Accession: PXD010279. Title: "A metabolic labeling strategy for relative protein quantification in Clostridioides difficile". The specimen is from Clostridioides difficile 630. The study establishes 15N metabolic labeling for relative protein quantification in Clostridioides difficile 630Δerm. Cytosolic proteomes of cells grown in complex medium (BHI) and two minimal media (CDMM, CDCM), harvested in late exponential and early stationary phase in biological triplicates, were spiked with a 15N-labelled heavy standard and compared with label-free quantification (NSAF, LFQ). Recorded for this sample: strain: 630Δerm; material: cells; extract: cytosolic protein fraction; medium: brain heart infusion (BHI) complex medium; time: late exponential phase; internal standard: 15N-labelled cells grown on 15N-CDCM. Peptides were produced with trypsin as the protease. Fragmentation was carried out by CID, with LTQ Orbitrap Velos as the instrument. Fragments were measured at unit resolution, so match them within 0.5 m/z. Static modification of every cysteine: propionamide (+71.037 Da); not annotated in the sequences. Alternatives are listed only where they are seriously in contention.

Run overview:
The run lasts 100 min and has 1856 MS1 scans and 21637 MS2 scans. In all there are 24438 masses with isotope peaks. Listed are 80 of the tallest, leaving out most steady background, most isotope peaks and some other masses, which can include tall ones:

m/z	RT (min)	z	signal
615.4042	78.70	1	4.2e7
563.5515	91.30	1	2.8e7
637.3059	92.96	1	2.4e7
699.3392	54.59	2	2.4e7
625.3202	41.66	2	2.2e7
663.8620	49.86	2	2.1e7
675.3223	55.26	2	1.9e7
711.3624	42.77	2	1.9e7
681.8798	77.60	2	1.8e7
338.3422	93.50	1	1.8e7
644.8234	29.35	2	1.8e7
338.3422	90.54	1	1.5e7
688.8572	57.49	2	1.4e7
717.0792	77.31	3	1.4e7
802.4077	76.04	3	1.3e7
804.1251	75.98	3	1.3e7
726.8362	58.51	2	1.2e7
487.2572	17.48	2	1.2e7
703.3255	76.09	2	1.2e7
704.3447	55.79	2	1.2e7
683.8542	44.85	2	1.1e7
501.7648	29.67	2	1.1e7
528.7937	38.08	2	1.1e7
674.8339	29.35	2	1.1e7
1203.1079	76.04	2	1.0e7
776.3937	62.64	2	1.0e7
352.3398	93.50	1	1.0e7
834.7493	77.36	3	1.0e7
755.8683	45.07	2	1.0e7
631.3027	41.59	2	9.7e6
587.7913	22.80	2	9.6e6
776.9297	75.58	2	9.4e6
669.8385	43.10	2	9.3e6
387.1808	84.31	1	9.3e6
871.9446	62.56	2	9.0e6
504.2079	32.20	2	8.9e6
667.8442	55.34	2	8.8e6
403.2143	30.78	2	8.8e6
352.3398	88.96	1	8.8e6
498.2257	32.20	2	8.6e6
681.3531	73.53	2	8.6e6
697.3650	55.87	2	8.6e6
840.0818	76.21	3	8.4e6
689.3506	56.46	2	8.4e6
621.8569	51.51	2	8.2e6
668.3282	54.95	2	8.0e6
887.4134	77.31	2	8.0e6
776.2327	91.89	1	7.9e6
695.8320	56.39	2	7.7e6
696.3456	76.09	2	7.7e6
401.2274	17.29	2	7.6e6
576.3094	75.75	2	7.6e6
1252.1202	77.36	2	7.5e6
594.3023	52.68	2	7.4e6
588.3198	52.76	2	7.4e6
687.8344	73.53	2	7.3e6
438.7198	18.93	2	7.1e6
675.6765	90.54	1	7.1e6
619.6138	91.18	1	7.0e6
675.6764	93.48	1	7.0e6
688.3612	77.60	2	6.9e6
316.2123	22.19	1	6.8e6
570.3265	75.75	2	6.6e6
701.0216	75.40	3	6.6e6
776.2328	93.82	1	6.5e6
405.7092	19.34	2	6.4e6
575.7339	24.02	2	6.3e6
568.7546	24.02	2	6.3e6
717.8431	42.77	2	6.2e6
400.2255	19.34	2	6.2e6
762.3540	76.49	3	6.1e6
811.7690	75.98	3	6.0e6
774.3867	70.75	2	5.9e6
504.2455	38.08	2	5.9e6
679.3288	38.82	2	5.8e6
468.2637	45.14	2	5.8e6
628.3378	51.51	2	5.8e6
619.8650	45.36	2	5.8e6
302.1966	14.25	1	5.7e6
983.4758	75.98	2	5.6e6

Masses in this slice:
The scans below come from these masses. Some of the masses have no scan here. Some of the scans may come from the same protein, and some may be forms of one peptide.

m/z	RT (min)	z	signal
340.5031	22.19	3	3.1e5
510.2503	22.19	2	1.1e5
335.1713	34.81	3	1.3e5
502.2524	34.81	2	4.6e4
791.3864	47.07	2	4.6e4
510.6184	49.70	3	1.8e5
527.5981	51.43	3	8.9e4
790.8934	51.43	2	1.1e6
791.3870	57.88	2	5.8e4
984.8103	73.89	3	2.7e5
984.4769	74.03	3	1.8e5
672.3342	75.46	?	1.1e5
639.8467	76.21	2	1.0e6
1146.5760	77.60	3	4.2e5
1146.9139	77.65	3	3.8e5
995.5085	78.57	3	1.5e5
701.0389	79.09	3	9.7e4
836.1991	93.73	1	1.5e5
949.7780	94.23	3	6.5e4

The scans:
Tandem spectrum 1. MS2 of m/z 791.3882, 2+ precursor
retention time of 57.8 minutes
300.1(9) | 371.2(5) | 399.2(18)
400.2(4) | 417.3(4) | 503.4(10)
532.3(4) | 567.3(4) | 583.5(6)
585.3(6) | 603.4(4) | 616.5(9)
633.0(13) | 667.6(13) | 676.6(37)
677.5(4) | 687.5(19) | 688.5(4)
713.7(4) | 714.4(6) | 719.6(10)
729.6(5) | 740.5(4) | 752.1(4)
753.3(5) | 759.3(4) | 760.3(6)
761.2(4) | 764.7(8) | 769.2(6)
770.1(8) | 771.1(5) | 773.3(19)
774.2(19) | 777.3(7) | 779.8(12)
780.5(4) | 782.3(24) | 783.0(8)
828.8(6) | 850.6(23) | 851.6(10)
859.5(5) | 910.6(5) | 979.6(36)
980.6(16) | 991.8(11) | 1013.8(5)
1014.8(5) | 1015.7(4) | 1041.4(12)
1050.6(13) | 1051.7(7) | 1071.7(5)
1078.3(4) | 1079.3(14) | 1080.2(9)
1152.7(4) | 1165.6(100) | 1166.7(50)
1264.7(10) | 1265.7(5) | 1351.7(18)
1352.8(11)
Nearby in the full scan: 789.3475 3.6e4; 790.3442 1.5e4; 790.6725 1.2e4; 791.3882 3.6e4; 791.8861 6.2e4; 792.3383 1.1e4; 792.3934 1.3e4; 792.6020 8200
Marked peaks: 503.4 -> y4 | 616.5 -> y5 | 687.5 -> y6 | 850.6 -> y7 | 979.6 -> y8 | 1050.6 -> y9 | 1165.6 -> y10 | 583.5 -> y10++ | 1264.7 -> y11 | 633.0 -> y11++ | 1351.7 -> y12 | 676.6 -> y12++ | 417.3 -> b4 | 532.3 -> b5 | 603.4 -> b6 | 667.6 -> y12-H2O++ | 300.1 -> b3-H2O | 399.2 -> b4-H2O | 585.3 -> b6-H2O | 714.4 -> b7-H2O | 782.3 -> parent-H2O++ | 400.2 -> b4-H2O isotope | 688.5 -> y6 isotope | 851.6 -> y7 isotope | 980.6 -> y8 isotope | 1051.7 -> y9 isotope | 1166.7 -> y10 isotope | 1265.7 -> y11 isotope | 1352.8 -> y12 isotope
First choice: TESVN(deam)AEYALNEIK (confidence 99%)

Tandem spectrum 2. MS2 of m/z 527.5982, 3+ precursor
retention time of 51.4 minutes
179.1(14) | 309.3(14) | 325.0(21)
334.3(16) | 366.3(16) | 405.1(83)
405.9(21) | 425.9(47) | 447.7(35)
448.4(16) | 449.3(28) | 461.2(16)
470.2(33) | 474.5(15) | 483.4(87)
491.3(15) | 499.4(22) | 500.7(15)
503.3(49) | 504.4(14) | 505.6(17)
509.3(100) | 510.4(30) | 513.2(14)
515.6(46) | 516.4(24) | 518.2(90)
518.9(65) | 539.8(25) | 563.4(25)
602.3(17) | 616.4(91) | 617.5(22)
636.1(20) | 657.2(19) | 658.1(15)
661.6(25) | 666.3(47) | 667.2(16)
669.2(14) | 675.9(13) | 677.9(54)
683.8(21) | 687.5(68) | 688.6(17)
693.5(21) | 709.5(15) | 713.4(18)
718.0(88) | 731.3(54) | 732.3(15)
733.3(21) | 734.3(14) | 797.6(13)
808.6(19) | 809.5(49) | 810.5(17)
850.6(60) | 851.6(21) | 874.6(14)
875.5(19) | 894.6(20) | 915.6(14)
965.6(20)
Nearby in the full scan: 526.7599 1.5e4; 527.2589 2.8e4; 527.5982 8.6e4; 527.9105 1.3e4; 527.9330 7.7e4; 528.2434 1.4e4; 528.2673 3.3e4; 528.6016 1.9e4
Compared with scan 1, the neutral mass is about 0.99 Da lighter. Shared peaks include scan 1's y4, y5, y6 and y7.
Marked peaks: 503.3 -> y4 | 616.4 -> y5 | 687.5 -> y6 | 850.6 -> y7 | 425.9 -> y7++ | 675.9 -> y12++ | 602.3 -> b6 | 731.3 -> b7 | 366.3 -> b7++ | 447.7 -> b8++ | 965.6 -> b9 | 483.4 -> b9++ | 539.8 -> b10++ | 661.6 -> b12++ | 718.0 -> b13++ | 713.4 -> b7-H2O | 504.4 -> y4 isotope | 617.5 -> y5 isotope | 688.6 -> y6 isotope | 732.3 -> b7 isotope | 851.6 -> y7 isotope
First choice: TESVNAEYALNEIK (confidence 90%)

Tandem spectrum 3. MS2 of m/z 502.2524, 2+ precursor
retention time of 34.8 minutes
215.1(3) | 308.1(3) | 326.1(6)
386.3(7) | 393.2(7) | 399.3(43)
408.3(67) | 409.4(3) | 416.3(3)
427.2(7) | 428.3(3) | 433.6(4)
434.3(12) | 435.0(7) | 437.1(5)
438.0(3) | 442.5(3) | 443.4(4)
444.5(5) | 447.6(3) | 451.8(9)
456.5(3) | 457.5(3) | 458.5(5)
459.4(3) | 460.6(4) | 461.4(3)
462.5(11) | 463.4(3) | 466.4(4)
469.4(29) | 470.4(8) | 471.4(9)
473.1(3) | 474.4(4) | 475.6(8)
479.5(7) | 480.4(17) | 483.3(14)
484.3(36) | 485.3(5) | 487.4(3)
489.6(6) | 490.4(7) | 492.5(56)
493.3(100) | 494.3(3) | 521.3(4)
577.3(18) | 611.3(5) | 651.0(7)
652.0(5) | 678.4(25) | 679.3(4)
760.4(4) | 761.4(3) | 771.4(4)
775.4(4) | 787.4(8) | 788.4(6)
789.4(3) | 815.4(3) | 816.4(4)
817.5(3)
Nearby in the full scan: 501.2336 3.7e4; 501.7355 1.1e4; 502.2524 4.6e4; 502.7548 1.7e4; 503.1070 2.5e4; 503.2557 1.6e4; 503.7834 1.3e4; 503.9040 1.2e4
Marked peaks: 393.2 -> y3 | 577.3 -> y5 | 678.4 -> y6 | 815.4 -> y7 | 408.3 -> y7++ | 451.8 -> y8++ | 326.1 -> b3 | 427.2 -> b4 | 611.3 -> b6 | 308.1 -> b3-H2O | 480.4 -> b5-H2O | 399.3 -> y7-H2O++ or a4 | 493.3 -> parent-H2O++ | 679.3 -> y6 isotope
First choice: TSHTAIMSR (confidence 98%)

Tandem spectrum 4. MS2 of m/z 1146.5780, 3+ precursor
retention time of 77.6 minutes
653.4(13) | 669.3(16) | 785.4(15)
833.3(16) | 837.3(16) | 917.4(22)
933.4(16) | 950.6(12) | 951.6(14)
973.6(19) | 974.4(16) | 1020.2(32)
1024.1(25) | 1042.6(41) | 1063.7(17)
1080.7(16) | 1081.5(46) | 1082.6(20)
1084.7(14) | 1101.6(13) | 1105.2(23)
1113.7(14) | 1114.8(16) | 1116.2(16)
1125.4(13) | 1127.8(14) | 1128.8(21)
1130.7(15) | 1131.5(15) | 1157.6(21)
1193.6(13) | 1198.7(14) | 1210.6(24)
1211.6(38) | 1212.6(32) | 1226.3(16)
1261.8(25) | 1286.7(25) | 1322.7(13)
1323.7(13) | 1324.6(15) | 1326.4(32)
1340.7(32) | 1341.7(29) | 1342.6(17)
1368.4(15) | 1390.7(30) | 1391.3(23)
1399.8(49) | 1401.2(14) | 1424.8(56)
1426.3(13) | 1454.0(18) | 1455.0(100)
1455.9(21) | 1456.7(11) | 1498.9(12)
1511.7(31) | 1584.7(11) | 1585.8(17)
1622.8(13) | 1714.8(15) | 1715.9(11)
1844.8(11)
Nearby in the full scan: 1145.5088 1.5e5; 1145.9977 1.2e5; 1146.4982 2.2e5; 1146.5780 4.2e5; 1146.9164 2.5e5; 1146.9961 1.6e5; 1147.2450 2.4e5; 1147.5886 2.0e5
Marked peaks: 1042.6 -> y10 | 1157.6 -> y11 | 1286.7 -> y12 | 1399.8 -> y13 | 1498.9 -> y14 | 1105.2 -> y20++ | 1226.3 -> y22++ | 1261.8 -> y23++ | 1326.4 -> y24++ | 1390.7 -> y25++ | 1426.3 -> y26++ | 1455.0 -> y27++ | 1511.7 -> y28++ | 1020.2 -> b19++ | 1198.7 -> b22++ | 1368.4 -> b25++ | 1424.8 -> b26++ | 1211.6 -> b12-H2O | 1212.6 -> b12-H2O isotope
First choice: ASEELGAEEAEIFEAHLLVLEDPELIGSAIDK (confidence 99%)

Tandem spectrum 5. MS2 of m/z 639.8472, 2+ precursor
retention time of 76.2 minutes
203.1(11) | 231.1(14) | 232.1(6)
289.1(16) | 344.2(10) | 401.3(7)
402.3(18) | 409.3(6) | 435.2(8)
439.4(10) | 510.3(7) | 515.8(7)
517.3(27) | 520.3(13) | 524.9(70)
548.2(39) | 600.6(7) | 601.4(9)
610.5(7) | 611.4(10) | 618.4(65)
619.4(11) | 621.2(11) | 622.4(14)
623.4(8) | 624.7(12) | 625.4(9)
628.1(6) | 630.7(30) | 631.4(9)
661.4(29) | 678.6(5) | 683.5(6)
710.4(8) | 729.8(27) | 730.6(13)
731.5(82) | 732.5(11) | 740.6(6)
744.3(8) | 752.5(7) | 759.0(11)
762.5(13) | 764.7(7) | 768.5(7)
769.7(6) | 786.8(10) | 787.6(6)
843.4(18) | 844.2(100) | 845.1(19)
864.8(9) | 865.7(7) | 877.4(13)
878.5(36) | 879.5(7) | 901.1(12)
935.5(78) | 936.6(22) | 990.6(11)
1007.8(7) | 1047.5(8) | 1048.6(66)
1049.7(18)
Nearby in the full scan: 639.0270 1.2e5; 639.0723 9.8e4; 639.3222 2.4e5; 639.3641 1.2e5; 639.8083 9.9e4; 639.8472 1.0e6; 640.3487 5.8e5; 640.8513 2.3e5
Marked peaks: 289.1 -> y3 | 402.3 -> y4 | 517.3 -> y5 | 618.4 -> y6 | 731.5 -> y7 | 878.5 -> y8 | 935.5 -> y9 | 1048.6 -> y10 | 524.9 -> y10++ | 231.1 -> b2 | 344.2 -> b3 | 401.3 -> b4 | 548.2 -> b5 | 661.4 -> b6 | 762.5 -> b7 | 877.4 -> b8 | 990.6 -> b9 | 1047.5 -> b10 | 601.4 -> y6-NH3 | 515.8 -> y10-H2O++ | 744.3 -> b7-H2O | 203.1 -> a2 | 520.3 -> a5 | 619.4 -> y6 isotope | 732.5 -> y7 isotope | 879.5 -> y8 isotope | 936.6 -> y9 isotope | 1049.7 -> y10 isotope
First choice: MVLGFLTDIGGR (confidence 99%)

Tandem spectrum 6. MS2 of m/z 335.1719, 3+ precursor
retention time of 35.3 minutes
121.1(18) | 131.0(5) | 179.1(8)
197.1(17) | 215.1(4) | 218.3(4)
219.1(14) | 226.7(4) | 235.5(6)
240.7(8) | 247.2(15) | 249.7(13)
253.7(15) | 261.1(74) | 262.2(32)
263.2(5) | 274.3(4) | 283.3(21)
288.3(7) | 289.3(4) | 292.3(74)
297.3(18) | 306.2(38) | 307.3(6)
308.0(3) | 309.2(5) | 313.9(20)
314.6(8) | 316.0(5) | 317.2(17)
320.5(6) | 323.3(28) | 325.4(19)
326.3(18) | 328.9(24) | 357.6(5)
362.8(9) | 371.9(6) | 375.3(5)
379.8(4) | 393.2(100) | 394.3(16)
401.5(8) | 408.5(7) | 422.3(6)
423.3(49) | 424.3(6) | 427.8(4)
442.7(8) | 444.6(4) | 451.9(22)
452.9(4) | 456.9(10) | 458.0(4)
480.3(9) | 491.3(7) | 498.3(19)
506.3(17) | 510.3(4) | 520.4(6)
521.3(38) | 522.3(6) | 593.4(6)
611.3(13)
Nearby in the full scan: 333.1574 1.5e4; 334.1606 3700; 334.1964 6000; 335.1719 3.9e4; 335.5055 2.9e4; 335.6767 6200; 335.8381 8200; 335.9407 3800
Same neutral mass as scan 3, in a different charge state. The peaks in common include scan 3's b6, y3 and y8++.
Marked peaks: 262.2 -> y2 | 393.2 -> y3 | 197.1 -> y3++ | 506.3 -> y4 | 253.7 -> y4++ | 451.9 -> y8++ | 498.3 -> b5 | 249.7 -> b5++ | 611.3 -> b6 | 306.2 -> b6++ | 593.4 -> b6-H2O | 297.3 -> b6-H2O++ | 362.8 -> b7-H2O++ | 394.3 -> y3 isotope
First choice: TSHTAIMSR (confidence 99%)

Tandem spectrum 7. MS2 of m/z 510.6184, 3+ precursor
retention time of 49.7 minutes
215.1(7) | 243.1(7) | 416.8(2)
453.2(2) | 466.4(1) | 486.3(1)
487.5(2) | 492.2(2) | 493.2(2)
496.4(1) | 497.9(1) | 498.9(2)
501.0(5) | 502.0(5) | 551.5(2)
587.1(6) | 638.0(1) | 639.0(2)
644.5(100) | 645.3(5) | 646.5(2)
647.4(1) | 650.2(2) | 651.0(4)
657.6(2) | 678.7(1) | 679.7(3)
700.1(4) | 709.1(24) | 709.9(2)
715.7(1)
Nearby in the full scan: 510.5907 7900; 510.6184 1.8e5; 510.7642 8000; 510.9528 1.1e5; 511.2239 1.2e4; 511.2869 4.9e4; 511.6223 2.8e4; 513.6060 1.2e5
Marked peaks: 551.5 -> y10++ | 587.1 -> y11++ | 644.5 -> y12++ | 709.1 -> y13++ | 243.1 -> b2 | 700.1 -> y13-H2O++
First choice: LEDAVAVSKEELVK (confidence 99%)

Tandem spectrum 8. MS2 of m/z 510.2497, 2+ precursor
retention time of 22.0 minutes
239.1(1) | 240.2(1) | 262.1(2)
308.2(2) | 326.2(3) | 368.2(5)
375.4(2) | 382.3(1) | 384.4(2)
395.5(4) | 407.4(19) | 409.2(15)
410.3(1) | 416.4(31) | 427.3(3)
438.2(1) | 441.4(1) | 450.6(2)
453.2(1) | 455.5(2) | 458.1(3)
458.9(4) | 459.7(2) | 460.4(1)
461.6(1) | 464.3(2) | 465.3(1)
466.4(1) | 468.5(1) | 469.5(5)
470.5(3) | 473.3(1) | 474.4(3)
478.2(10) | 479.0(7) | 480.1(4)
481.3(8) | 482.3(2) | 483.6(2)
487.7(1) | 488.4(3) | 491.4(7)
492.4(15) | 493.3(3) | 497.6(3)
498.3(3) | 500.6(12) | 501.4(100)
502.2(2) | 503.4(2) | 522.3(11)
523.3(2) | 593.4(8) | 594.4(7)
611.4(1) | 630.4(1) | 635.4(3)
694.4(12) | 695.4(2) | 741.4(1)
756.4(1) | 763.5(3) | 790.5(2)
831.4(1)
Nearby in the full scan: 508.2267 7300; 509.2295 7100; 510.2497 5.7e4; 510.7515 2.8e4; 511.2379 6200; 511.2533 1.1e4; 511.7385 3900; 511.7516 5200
Relative to scan 6, this peptide measures about 15.99 Da heavier. Shared peaks include that scan's y2. Shifted by that mass: that scan's y3 to 409.2, y4 to 522.3.
Marked peaks: 262.1 -> y2 | 409.2 -> y3 | 522.3 -> y4 | 593.4 -> y5 | 694.4 -> y6 | 416.4 -> y7++ | 326.2 -> b3 | 427.3 -> b4 | 407.4 -> y7-H2O++ | 501.4 -> parent-H2O++ | 410.3 -> y3 isotope | 523.3 -> y4 isotope | 695.4 -> y6 isotope
First choice: TSHTAIM(ox)SR (confidence 99%)

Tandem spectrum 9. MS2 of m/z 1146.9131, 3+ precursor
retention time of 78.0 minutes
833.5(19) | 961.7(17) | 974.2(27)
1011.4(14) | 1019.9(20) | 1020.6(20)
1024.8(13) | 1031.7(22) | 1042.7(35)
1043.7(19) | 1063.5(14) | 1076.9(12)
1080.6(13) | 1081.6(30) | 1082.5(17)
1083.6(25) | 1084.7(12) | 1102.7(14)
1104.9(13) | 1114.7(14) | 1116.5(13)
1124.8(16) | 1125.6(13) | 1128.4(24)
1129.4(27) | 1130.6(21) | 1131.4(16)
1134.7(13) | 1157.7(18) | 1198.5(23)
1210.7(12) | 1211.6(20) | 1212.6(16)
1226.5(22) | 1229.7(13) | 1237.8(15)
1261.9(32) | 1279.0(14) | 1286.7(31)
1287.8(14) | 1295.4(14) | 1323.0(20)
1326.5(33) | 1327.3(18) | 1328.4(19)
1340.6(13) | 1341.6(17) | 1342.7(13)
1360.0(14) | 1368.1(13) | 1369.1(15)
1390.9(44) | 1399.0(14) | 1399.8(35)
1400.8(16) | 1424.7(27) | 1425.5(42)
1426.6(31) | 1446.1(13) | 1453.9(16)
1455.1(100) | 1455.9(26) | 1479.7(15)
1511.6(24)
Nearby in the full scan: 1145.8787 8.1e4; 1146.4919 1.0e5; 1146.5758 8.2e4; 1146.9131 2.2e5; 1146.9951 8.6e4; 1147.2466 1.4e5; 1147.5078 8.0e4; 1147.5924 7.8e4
Marked peaks: 1042.7 -> y10 | 1157.7 -> y11 | 1286.7 -> y12 | 1399.8 -> y13 | 1031.7 -> y19++ | 1261.9 -> y23++ | 1326.5 -> y24++ | 1390.9 -> y25++ | 1455.1 -> y27++ | 1511.6 -> y28++ | 1116.5 -> b11 | 1229.7 -> b12 | 1076.9 -> b20++ | 1424.7 -> b26++ | 1043.7 -> y10 isotope | 1287.8 -> y12 isotope | 1400.8 -> y13 isotope
First choice: ASEELGAEEAEIFEAHLLVLEDPELIGSAIDK at M+1 (confidence 99%)

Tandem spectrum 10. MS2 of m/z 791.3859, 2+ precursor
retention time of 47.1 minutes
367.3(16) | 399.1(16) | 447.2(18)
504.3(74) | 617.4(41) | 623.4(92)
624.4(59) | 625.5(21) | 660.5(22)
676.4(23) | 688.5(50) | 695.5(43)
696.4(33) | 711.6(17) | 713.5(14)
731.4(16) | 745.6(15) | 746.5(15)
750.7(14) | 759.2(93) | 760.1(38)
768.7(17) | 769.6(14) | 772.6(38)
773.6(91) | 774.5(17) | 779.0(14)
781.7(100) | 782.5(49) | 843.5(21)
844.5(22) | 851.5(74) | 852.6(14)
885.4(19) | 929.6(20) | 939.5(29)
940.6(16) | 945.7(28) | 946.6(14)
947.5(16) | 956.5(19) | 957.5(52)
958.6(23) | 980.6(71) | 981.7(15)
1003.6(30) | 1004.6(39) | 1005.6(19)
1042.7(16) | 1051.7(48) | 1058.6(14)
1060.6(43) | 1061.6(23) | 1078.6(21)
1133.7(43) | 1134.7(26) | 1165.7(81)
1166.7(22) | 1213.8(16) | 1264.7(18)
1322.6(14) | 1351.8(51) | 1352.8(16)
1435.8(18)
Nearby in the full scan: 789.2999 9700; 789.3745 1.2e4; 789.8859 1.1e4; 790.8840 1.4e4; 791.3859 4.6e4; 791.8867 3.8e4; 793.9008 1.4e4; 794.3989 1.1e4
Same precursor as scan 1, but 11 min earlier. A modification may sit on another residue here, which would move the fragments between the two sites. Shared peaks include that scan's y10, y11, y12 and y12++.
Marked peaks: 504.3 -> y4 | 617.4 -> y5 | 688.5 -> y6 | 851.5 -> y7 | 980.6 -> y8 | 1051.7 -> y9 | 1165.7 -> y10 | 1264.7 -> y11 | 1351.8 -> y12 | 676.4 -> y12++ | 731.4 -> b7 | 1078.6 -> b10 | 1322.6 -> b12 | 1435.8 -> b13 | 947.5 -> b9-H2O | 1060.6 -> b10-H2O | 852.6 -> y7 isotope | 981.7 -> y8 isotope | 1061.6 -> b10-H2O isotope | 1166.7 -> y10 isotope | 1352.8 -> y12 isotope
First choice: TESVNAEYALN(deam)EIK (confidence 95%)

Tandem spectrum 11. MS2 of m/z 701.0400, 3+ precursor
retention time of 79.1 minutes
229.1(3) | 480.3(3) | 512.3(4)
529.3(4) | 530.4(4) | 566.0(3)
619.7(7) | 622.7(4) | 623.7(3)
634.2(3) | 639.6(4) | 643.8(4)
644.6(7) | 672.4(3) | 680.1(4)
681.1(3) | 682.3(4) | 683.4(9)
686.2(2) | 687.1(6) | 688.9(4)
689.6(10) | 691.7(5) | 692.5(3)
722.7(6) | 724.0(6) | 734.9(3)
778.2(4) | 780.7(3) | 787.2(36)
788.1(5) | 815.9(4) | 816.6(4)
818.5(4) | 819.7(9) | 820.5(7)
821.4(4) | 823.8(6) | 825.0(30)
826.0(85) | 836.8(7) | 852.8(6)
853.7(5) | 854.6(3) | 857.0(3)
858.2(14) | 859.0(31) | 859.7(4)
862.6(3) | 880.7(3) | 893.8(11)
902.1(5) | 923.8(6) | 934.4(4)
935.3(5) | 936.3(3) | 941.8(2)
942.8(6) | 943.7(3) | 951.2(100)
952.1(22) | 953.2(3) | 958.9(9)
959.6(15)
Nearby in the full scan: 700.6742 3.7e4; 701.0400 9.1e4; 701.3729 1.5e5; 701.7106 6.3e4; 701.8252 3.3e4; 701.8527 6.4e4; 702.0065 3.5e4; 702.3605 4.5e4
Marked peaks: 689.6 -> y7 | 818.5 -> y8 | 566.0 -> y11++ | 787.2 -> y15++ | 893.8 -> y17++ | 951.2 -> y18++ | 529.3 -> b5 | 858.2 -> b8
First choice: SIDNVEAEIAKLEDAVAVSK (confidence 99%)

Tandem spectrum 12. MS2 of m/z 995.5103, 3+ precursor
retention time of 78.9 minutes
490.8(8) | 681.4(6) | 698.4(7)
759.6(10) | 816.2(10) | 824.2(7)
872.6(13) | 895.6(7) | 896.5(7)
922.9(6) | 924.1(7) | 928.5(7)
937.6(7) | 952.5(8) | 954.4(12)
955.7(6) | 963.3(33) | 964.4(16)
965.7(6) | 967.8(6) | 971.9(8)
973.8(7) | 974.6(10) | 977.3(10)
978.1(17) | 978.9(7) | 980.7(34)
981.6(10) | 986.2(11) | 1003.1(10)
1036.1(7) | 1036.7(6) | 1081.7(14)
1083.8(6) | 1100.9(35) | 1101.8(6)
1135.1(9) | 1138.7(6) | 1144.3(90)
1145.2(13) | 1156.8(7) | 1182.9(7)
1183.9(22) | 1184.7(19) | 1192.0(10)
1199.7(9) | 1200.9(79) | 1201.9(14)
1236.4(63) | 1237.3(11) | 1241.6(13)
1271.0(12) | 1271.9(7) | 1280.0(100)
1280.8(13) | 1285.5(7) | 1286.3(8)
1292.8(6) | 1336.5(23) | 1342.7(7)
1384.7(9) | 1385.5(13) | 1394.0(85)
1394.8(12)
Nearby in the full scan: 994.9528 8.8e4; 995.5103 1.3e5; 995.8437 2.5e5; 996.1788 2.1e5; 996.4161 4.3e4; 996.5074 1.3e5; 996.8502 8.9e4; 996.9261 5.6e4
Marked peaks: 681.4 -> y6 | 980.7 -> y9 | 1081.7 -> y10 | 759.6 -> y14++ | 816.2 -> y15++ | 872.6 -> y16++ | 971.9 -> y18++ | 1036.1 -> y19++ | 1100.9 -> y20++ | 1144.3 -> y21++ | 1200.9 -> y22++ | 1236.4 -> y23++ | 1280.0 -> y24++ | 1336.5 -> y25++ | 1394.0 -> y26++ | 698.4 -> b7 | 1003.1 -> b19++ | 1192.0 -> y22-H2O++ | 1271.0 -> y24-H2O++ | 981.6 -> y9 isotope
First choice: VVDLSALSEEVVLIAHDLTPSDTATM(ox)NK (confidence 99%)

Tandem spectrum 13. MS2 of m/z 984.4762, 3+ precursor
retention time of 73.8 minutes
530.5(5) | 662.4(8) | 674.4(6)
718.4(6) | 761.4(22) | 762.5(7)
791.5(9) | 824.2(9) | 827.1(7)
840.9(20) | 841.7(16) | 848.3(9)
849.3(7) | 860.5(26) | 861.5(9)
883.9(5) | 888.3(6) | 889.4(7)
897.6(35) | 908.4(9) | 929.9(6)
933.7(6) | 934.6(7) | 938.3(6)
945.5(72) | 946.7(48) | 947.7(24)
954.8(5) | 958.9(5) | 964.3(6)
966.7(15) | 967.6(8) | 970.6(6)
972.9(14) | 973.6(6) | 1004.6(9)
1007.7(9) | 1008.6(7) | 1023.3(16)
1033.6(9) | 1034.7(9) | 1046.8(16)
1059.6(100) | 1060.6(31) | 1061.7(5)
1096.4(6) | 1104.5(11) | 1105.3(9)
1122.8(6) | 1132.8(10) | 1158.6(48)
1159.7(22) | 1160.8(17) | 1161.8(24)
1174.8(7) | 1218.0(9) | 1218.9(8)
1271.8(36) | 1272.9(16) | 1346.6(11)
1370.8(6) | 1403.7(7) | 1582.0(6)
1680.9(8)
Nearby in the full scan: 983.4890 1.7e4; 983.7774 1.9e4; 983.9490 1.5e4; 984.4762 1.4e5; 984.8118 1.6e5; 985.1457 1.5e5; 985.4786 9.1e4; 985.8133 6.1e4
Marked peaks: 848.3 -> y7 | 945.5 -> y8 | 1059.6 -> y9 | 530.5 -> y9++ | 1158.6 -> y10 | 1271.8 -> y11 | 1370.8 -> y12 | 972.9 -> y18++ | 1046.8 -> y19++ | 1096.4 -> y20++ | 662.4 -> b6 | 761.4 -> b7 | 860.5 -> b8 | 1007.7 -> b9 | 1122.8 -> b10 | 791.5 -> b15++ | 1680.9 -> b16 | 840.9 -> b16++ | 897.6 -> b17++ | 1174.8 -> b22++ | 1346.6 -> b25++ | 762.5 -> b7 isotope | 861.5 -> b8 isotope | 946.7 -> y8 isotope | 1008.6 -> b9 isotope | 1060.6 -> y9 isotope | 1159.7 -> y10 isotope | 1272.9 -> y11 isotope
First choice: VKDGDFVVFN(deam)GDTGEVIVNPDEETINK (confidence 90%)

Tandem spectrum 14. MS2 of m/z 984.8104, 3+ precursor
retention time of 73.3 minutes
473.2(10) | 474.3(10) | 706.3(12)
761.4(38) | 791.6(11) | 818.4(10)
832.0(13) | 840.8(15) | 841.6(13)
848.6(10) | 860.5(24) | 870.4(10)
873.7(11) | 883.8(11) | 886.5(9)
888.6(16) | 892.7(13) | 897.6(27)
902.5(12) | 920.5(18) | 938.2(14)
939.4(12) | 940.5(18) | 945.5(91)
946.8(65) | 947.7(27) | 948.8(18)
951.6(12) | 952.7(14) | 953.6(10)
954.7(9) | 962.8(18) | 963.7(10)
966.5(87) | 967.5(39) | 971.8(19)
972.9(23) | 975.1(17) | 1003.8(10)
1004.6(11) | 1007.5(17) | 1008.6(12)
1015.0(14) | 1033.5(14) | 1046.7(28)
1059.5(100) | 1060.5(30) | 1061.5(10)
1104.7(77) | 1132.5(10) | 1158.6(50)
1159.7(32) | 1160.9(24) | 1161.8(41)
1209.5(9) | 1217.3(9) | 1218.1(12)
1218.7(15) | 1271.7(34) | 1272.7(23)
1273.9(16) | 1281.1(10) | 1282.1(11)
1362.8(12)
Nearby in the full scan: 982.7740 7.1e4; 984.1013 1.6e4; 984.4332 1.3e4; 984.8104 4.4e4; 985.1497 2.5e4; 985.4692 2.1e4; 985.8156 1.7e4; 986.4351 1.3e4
Marked peaks: 945.5 -> y8 | 1059.5 -> y9 | 1158.6 -> y10 | 1271.7 -> y11 | 1046.7 -> y19++ | 1362.8 -> y25++ | 761.4 -> b7 | 860.5 -> b8 | 1007.5 -> b9 | 791.6 -> b15++ | 840.8 -> b16++ | 897.6 -> b17++ | 946.8 -> b18++ | 832.0 -> b16-H2O++ | 888.6 -> b17-H2O++ | 938.2 -> b18-H2O++ | 1008.6 -> b9 isotope | 1060.5 -> y9 isotope | 1159.7 -> y10 isotope | 1272.7 -> y11 isotope
First choice: VKDGDFVVFN(deam)GDTGEVIVNPDEETINK at M+1 (confidence 90%)

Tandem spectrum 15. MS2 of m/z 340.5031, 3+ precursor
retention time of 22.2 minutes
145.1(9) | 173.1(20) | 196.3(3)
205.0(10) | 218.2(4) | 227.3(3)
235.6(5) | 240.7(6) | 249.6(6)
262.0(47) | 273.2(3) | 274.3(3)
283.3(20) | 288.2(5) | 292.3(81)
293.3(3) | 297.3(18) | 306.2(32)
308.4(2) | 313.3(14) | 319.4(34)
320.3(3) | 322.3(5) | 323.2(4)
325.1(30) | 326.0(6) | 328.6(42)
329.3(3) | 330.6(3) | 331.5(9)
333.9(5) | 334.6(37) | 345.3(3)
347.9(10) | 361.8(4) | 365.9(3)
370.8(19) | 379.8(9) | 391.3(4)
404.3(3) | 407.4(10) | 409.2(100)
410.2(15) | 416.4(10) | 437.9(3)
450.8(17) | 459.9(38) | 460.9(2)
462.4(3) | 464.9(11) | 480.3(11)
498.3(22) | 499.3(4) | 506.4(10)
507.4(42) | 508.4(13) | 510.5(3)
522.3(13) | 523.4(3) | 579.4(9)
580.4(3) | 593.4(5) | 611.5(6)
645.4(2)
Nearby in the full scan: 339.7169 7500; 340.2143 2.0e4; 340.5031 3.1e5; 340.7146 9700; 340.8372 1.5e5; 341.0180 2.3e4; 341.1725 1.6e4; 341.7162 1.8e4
The same neutral mass as scan 8, at another charge and at about the same time. Recurring here: that scan's y3, y4 and y7++.
Marked peaks: 409.2 -> y3 | 522.3 -> y4 | 347.9 -> y6++ | 416.4 -> y7++ | 459.9 -> y8++ | 498.3 -> b5 | 611.5 -> b6 | 306.2 -> b6++ | 379.8 -> b7++ | 450.8 -> y8-H2O++ | 480.3 -> b5-H2O | 370.8 -> b7-H2O++ | 262.0 -> y2 or y4++ | 297.3 -> y5++ or b6-H2O++ | 334.6 -> parent-H2O+++ | 410.2 -> y3 isotope | 499.3 -> b5 isotope | 523.4 -> y4 isotope
First choice: TSHTAIM(ox)SR (confidence 99%)

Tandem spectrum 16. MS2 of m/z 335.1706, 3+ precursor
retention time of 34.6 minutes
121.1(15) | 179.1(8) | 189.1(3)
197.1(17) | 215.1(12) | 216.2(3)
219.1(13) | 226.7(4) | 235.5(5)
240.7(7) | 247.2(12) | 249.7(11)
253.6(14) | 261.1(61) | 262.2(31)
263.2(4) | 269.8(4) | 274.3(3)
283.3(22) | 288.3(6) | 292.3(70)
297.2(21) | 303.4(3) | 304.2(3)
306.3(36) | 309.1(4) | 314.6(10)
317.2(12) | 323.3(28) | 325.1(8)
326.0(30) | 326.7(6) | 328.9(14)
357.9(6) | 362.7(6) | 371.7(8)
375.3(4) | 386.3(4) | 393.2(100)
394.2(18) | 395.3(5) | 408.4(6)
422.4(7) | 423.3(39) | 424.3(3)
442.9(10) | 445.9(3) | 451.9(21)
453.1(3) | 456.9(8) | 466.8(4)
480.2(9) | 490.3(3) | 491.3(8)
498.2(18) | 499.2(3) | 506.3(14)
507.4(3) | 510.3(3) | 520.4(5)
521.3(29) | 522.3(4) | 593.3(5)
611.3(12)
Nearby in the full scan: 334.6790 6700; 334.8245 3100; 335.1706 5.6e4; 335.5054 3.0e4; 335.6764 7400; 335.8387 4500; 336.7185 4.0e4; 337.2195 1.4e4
Same neutral mass as scan 3, at another charge and at about the same time. The peaks in common include scan 3's b6, y3, y7++ and y8++.
Marked peaks: 262.2 -> y2 | 393.2 -> y3 | 197.1 -> y3++ | 506.3 -> y4 | 253.6 -> y4++ | 408.4 -> y7++ | 451.9 -> y8++ | 189.1 -> b2 | 498.2 -> b5 | 249.7 -> b5++ | 611.3 -> b6 | 306.3 -> b6++ | 371.7 -> b7++ | 442.9 -> y8-H2O++ | 480.2 -> b5-H2O | 593.3 -> b6-H2O | 297.2 -> b6-H2O++ | 394.2 -> y3 isotope | 499.2 -> b5 isotope | 507.4 -> y4 isotope
First choice: TSHTAIMSR (confidence 99%)

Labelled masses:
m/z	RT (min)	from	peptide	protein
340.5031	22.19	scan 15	TSHTAIM(ox)SR	ptsI
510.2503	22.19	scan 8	TSHTAIM(ox)SR	ptsI
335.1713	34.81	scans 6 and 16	TSHTAIMSR	ptsI
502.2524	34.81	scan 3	TSHTAIMSR	ptsI
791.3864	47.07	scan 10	TESVNAEYALN(deam)EIK	ptsI
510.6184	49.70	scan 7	LEDAVAVSKEELVK	ptsI
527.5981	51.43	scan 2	TESVNAEYALNEIK	ptsI
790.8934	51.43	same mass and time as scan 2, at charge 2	TESVNAEYALNEIK	ptsI
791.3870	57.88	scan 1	TESVN(deam)AEYALNEIK	ptsI
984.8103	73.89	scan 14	VKDGDFVVFN(deam)GDTGEVIVNPDEETINK at M+1	ptsI
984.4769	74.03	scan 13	VKDGDFVVFN(deam)GDTGEVIVNPDEETINK	ptsI
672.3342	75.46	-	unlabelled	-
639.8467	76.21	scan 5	MVLGFLTDIGGR	ptsI
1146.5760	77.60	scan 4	ASEELGAEEAEIFEAHLLVLEDPELIGSAIDK	ptsI
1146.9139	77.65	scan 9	ASEELGAEEAEIFEAHLLVLEDPELIGSAIDK at M+1	ptsI
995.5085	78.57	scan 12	VVDLSALSEEVVLIAHDLTPSDTATM(ox)NK	ptsI
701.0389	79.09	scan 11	SIDNVEAEIAKLEDAVAVSK	ptsI
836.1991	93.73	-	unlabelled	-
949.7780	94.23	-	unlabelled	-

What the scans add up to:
- Scans 1, 2, 3, 4, 5, 6, 7, 8, 9, 10, 11, 12, 13, 14, 15 and 16: 8 peptides of Phosphoenolpyruvate-protein phosphotransferase (ptsI, Q183J1). These scans cover residues 31-55, 60-91, 94-107, 145-172, 174-194 and 211-237 of its 570 residues.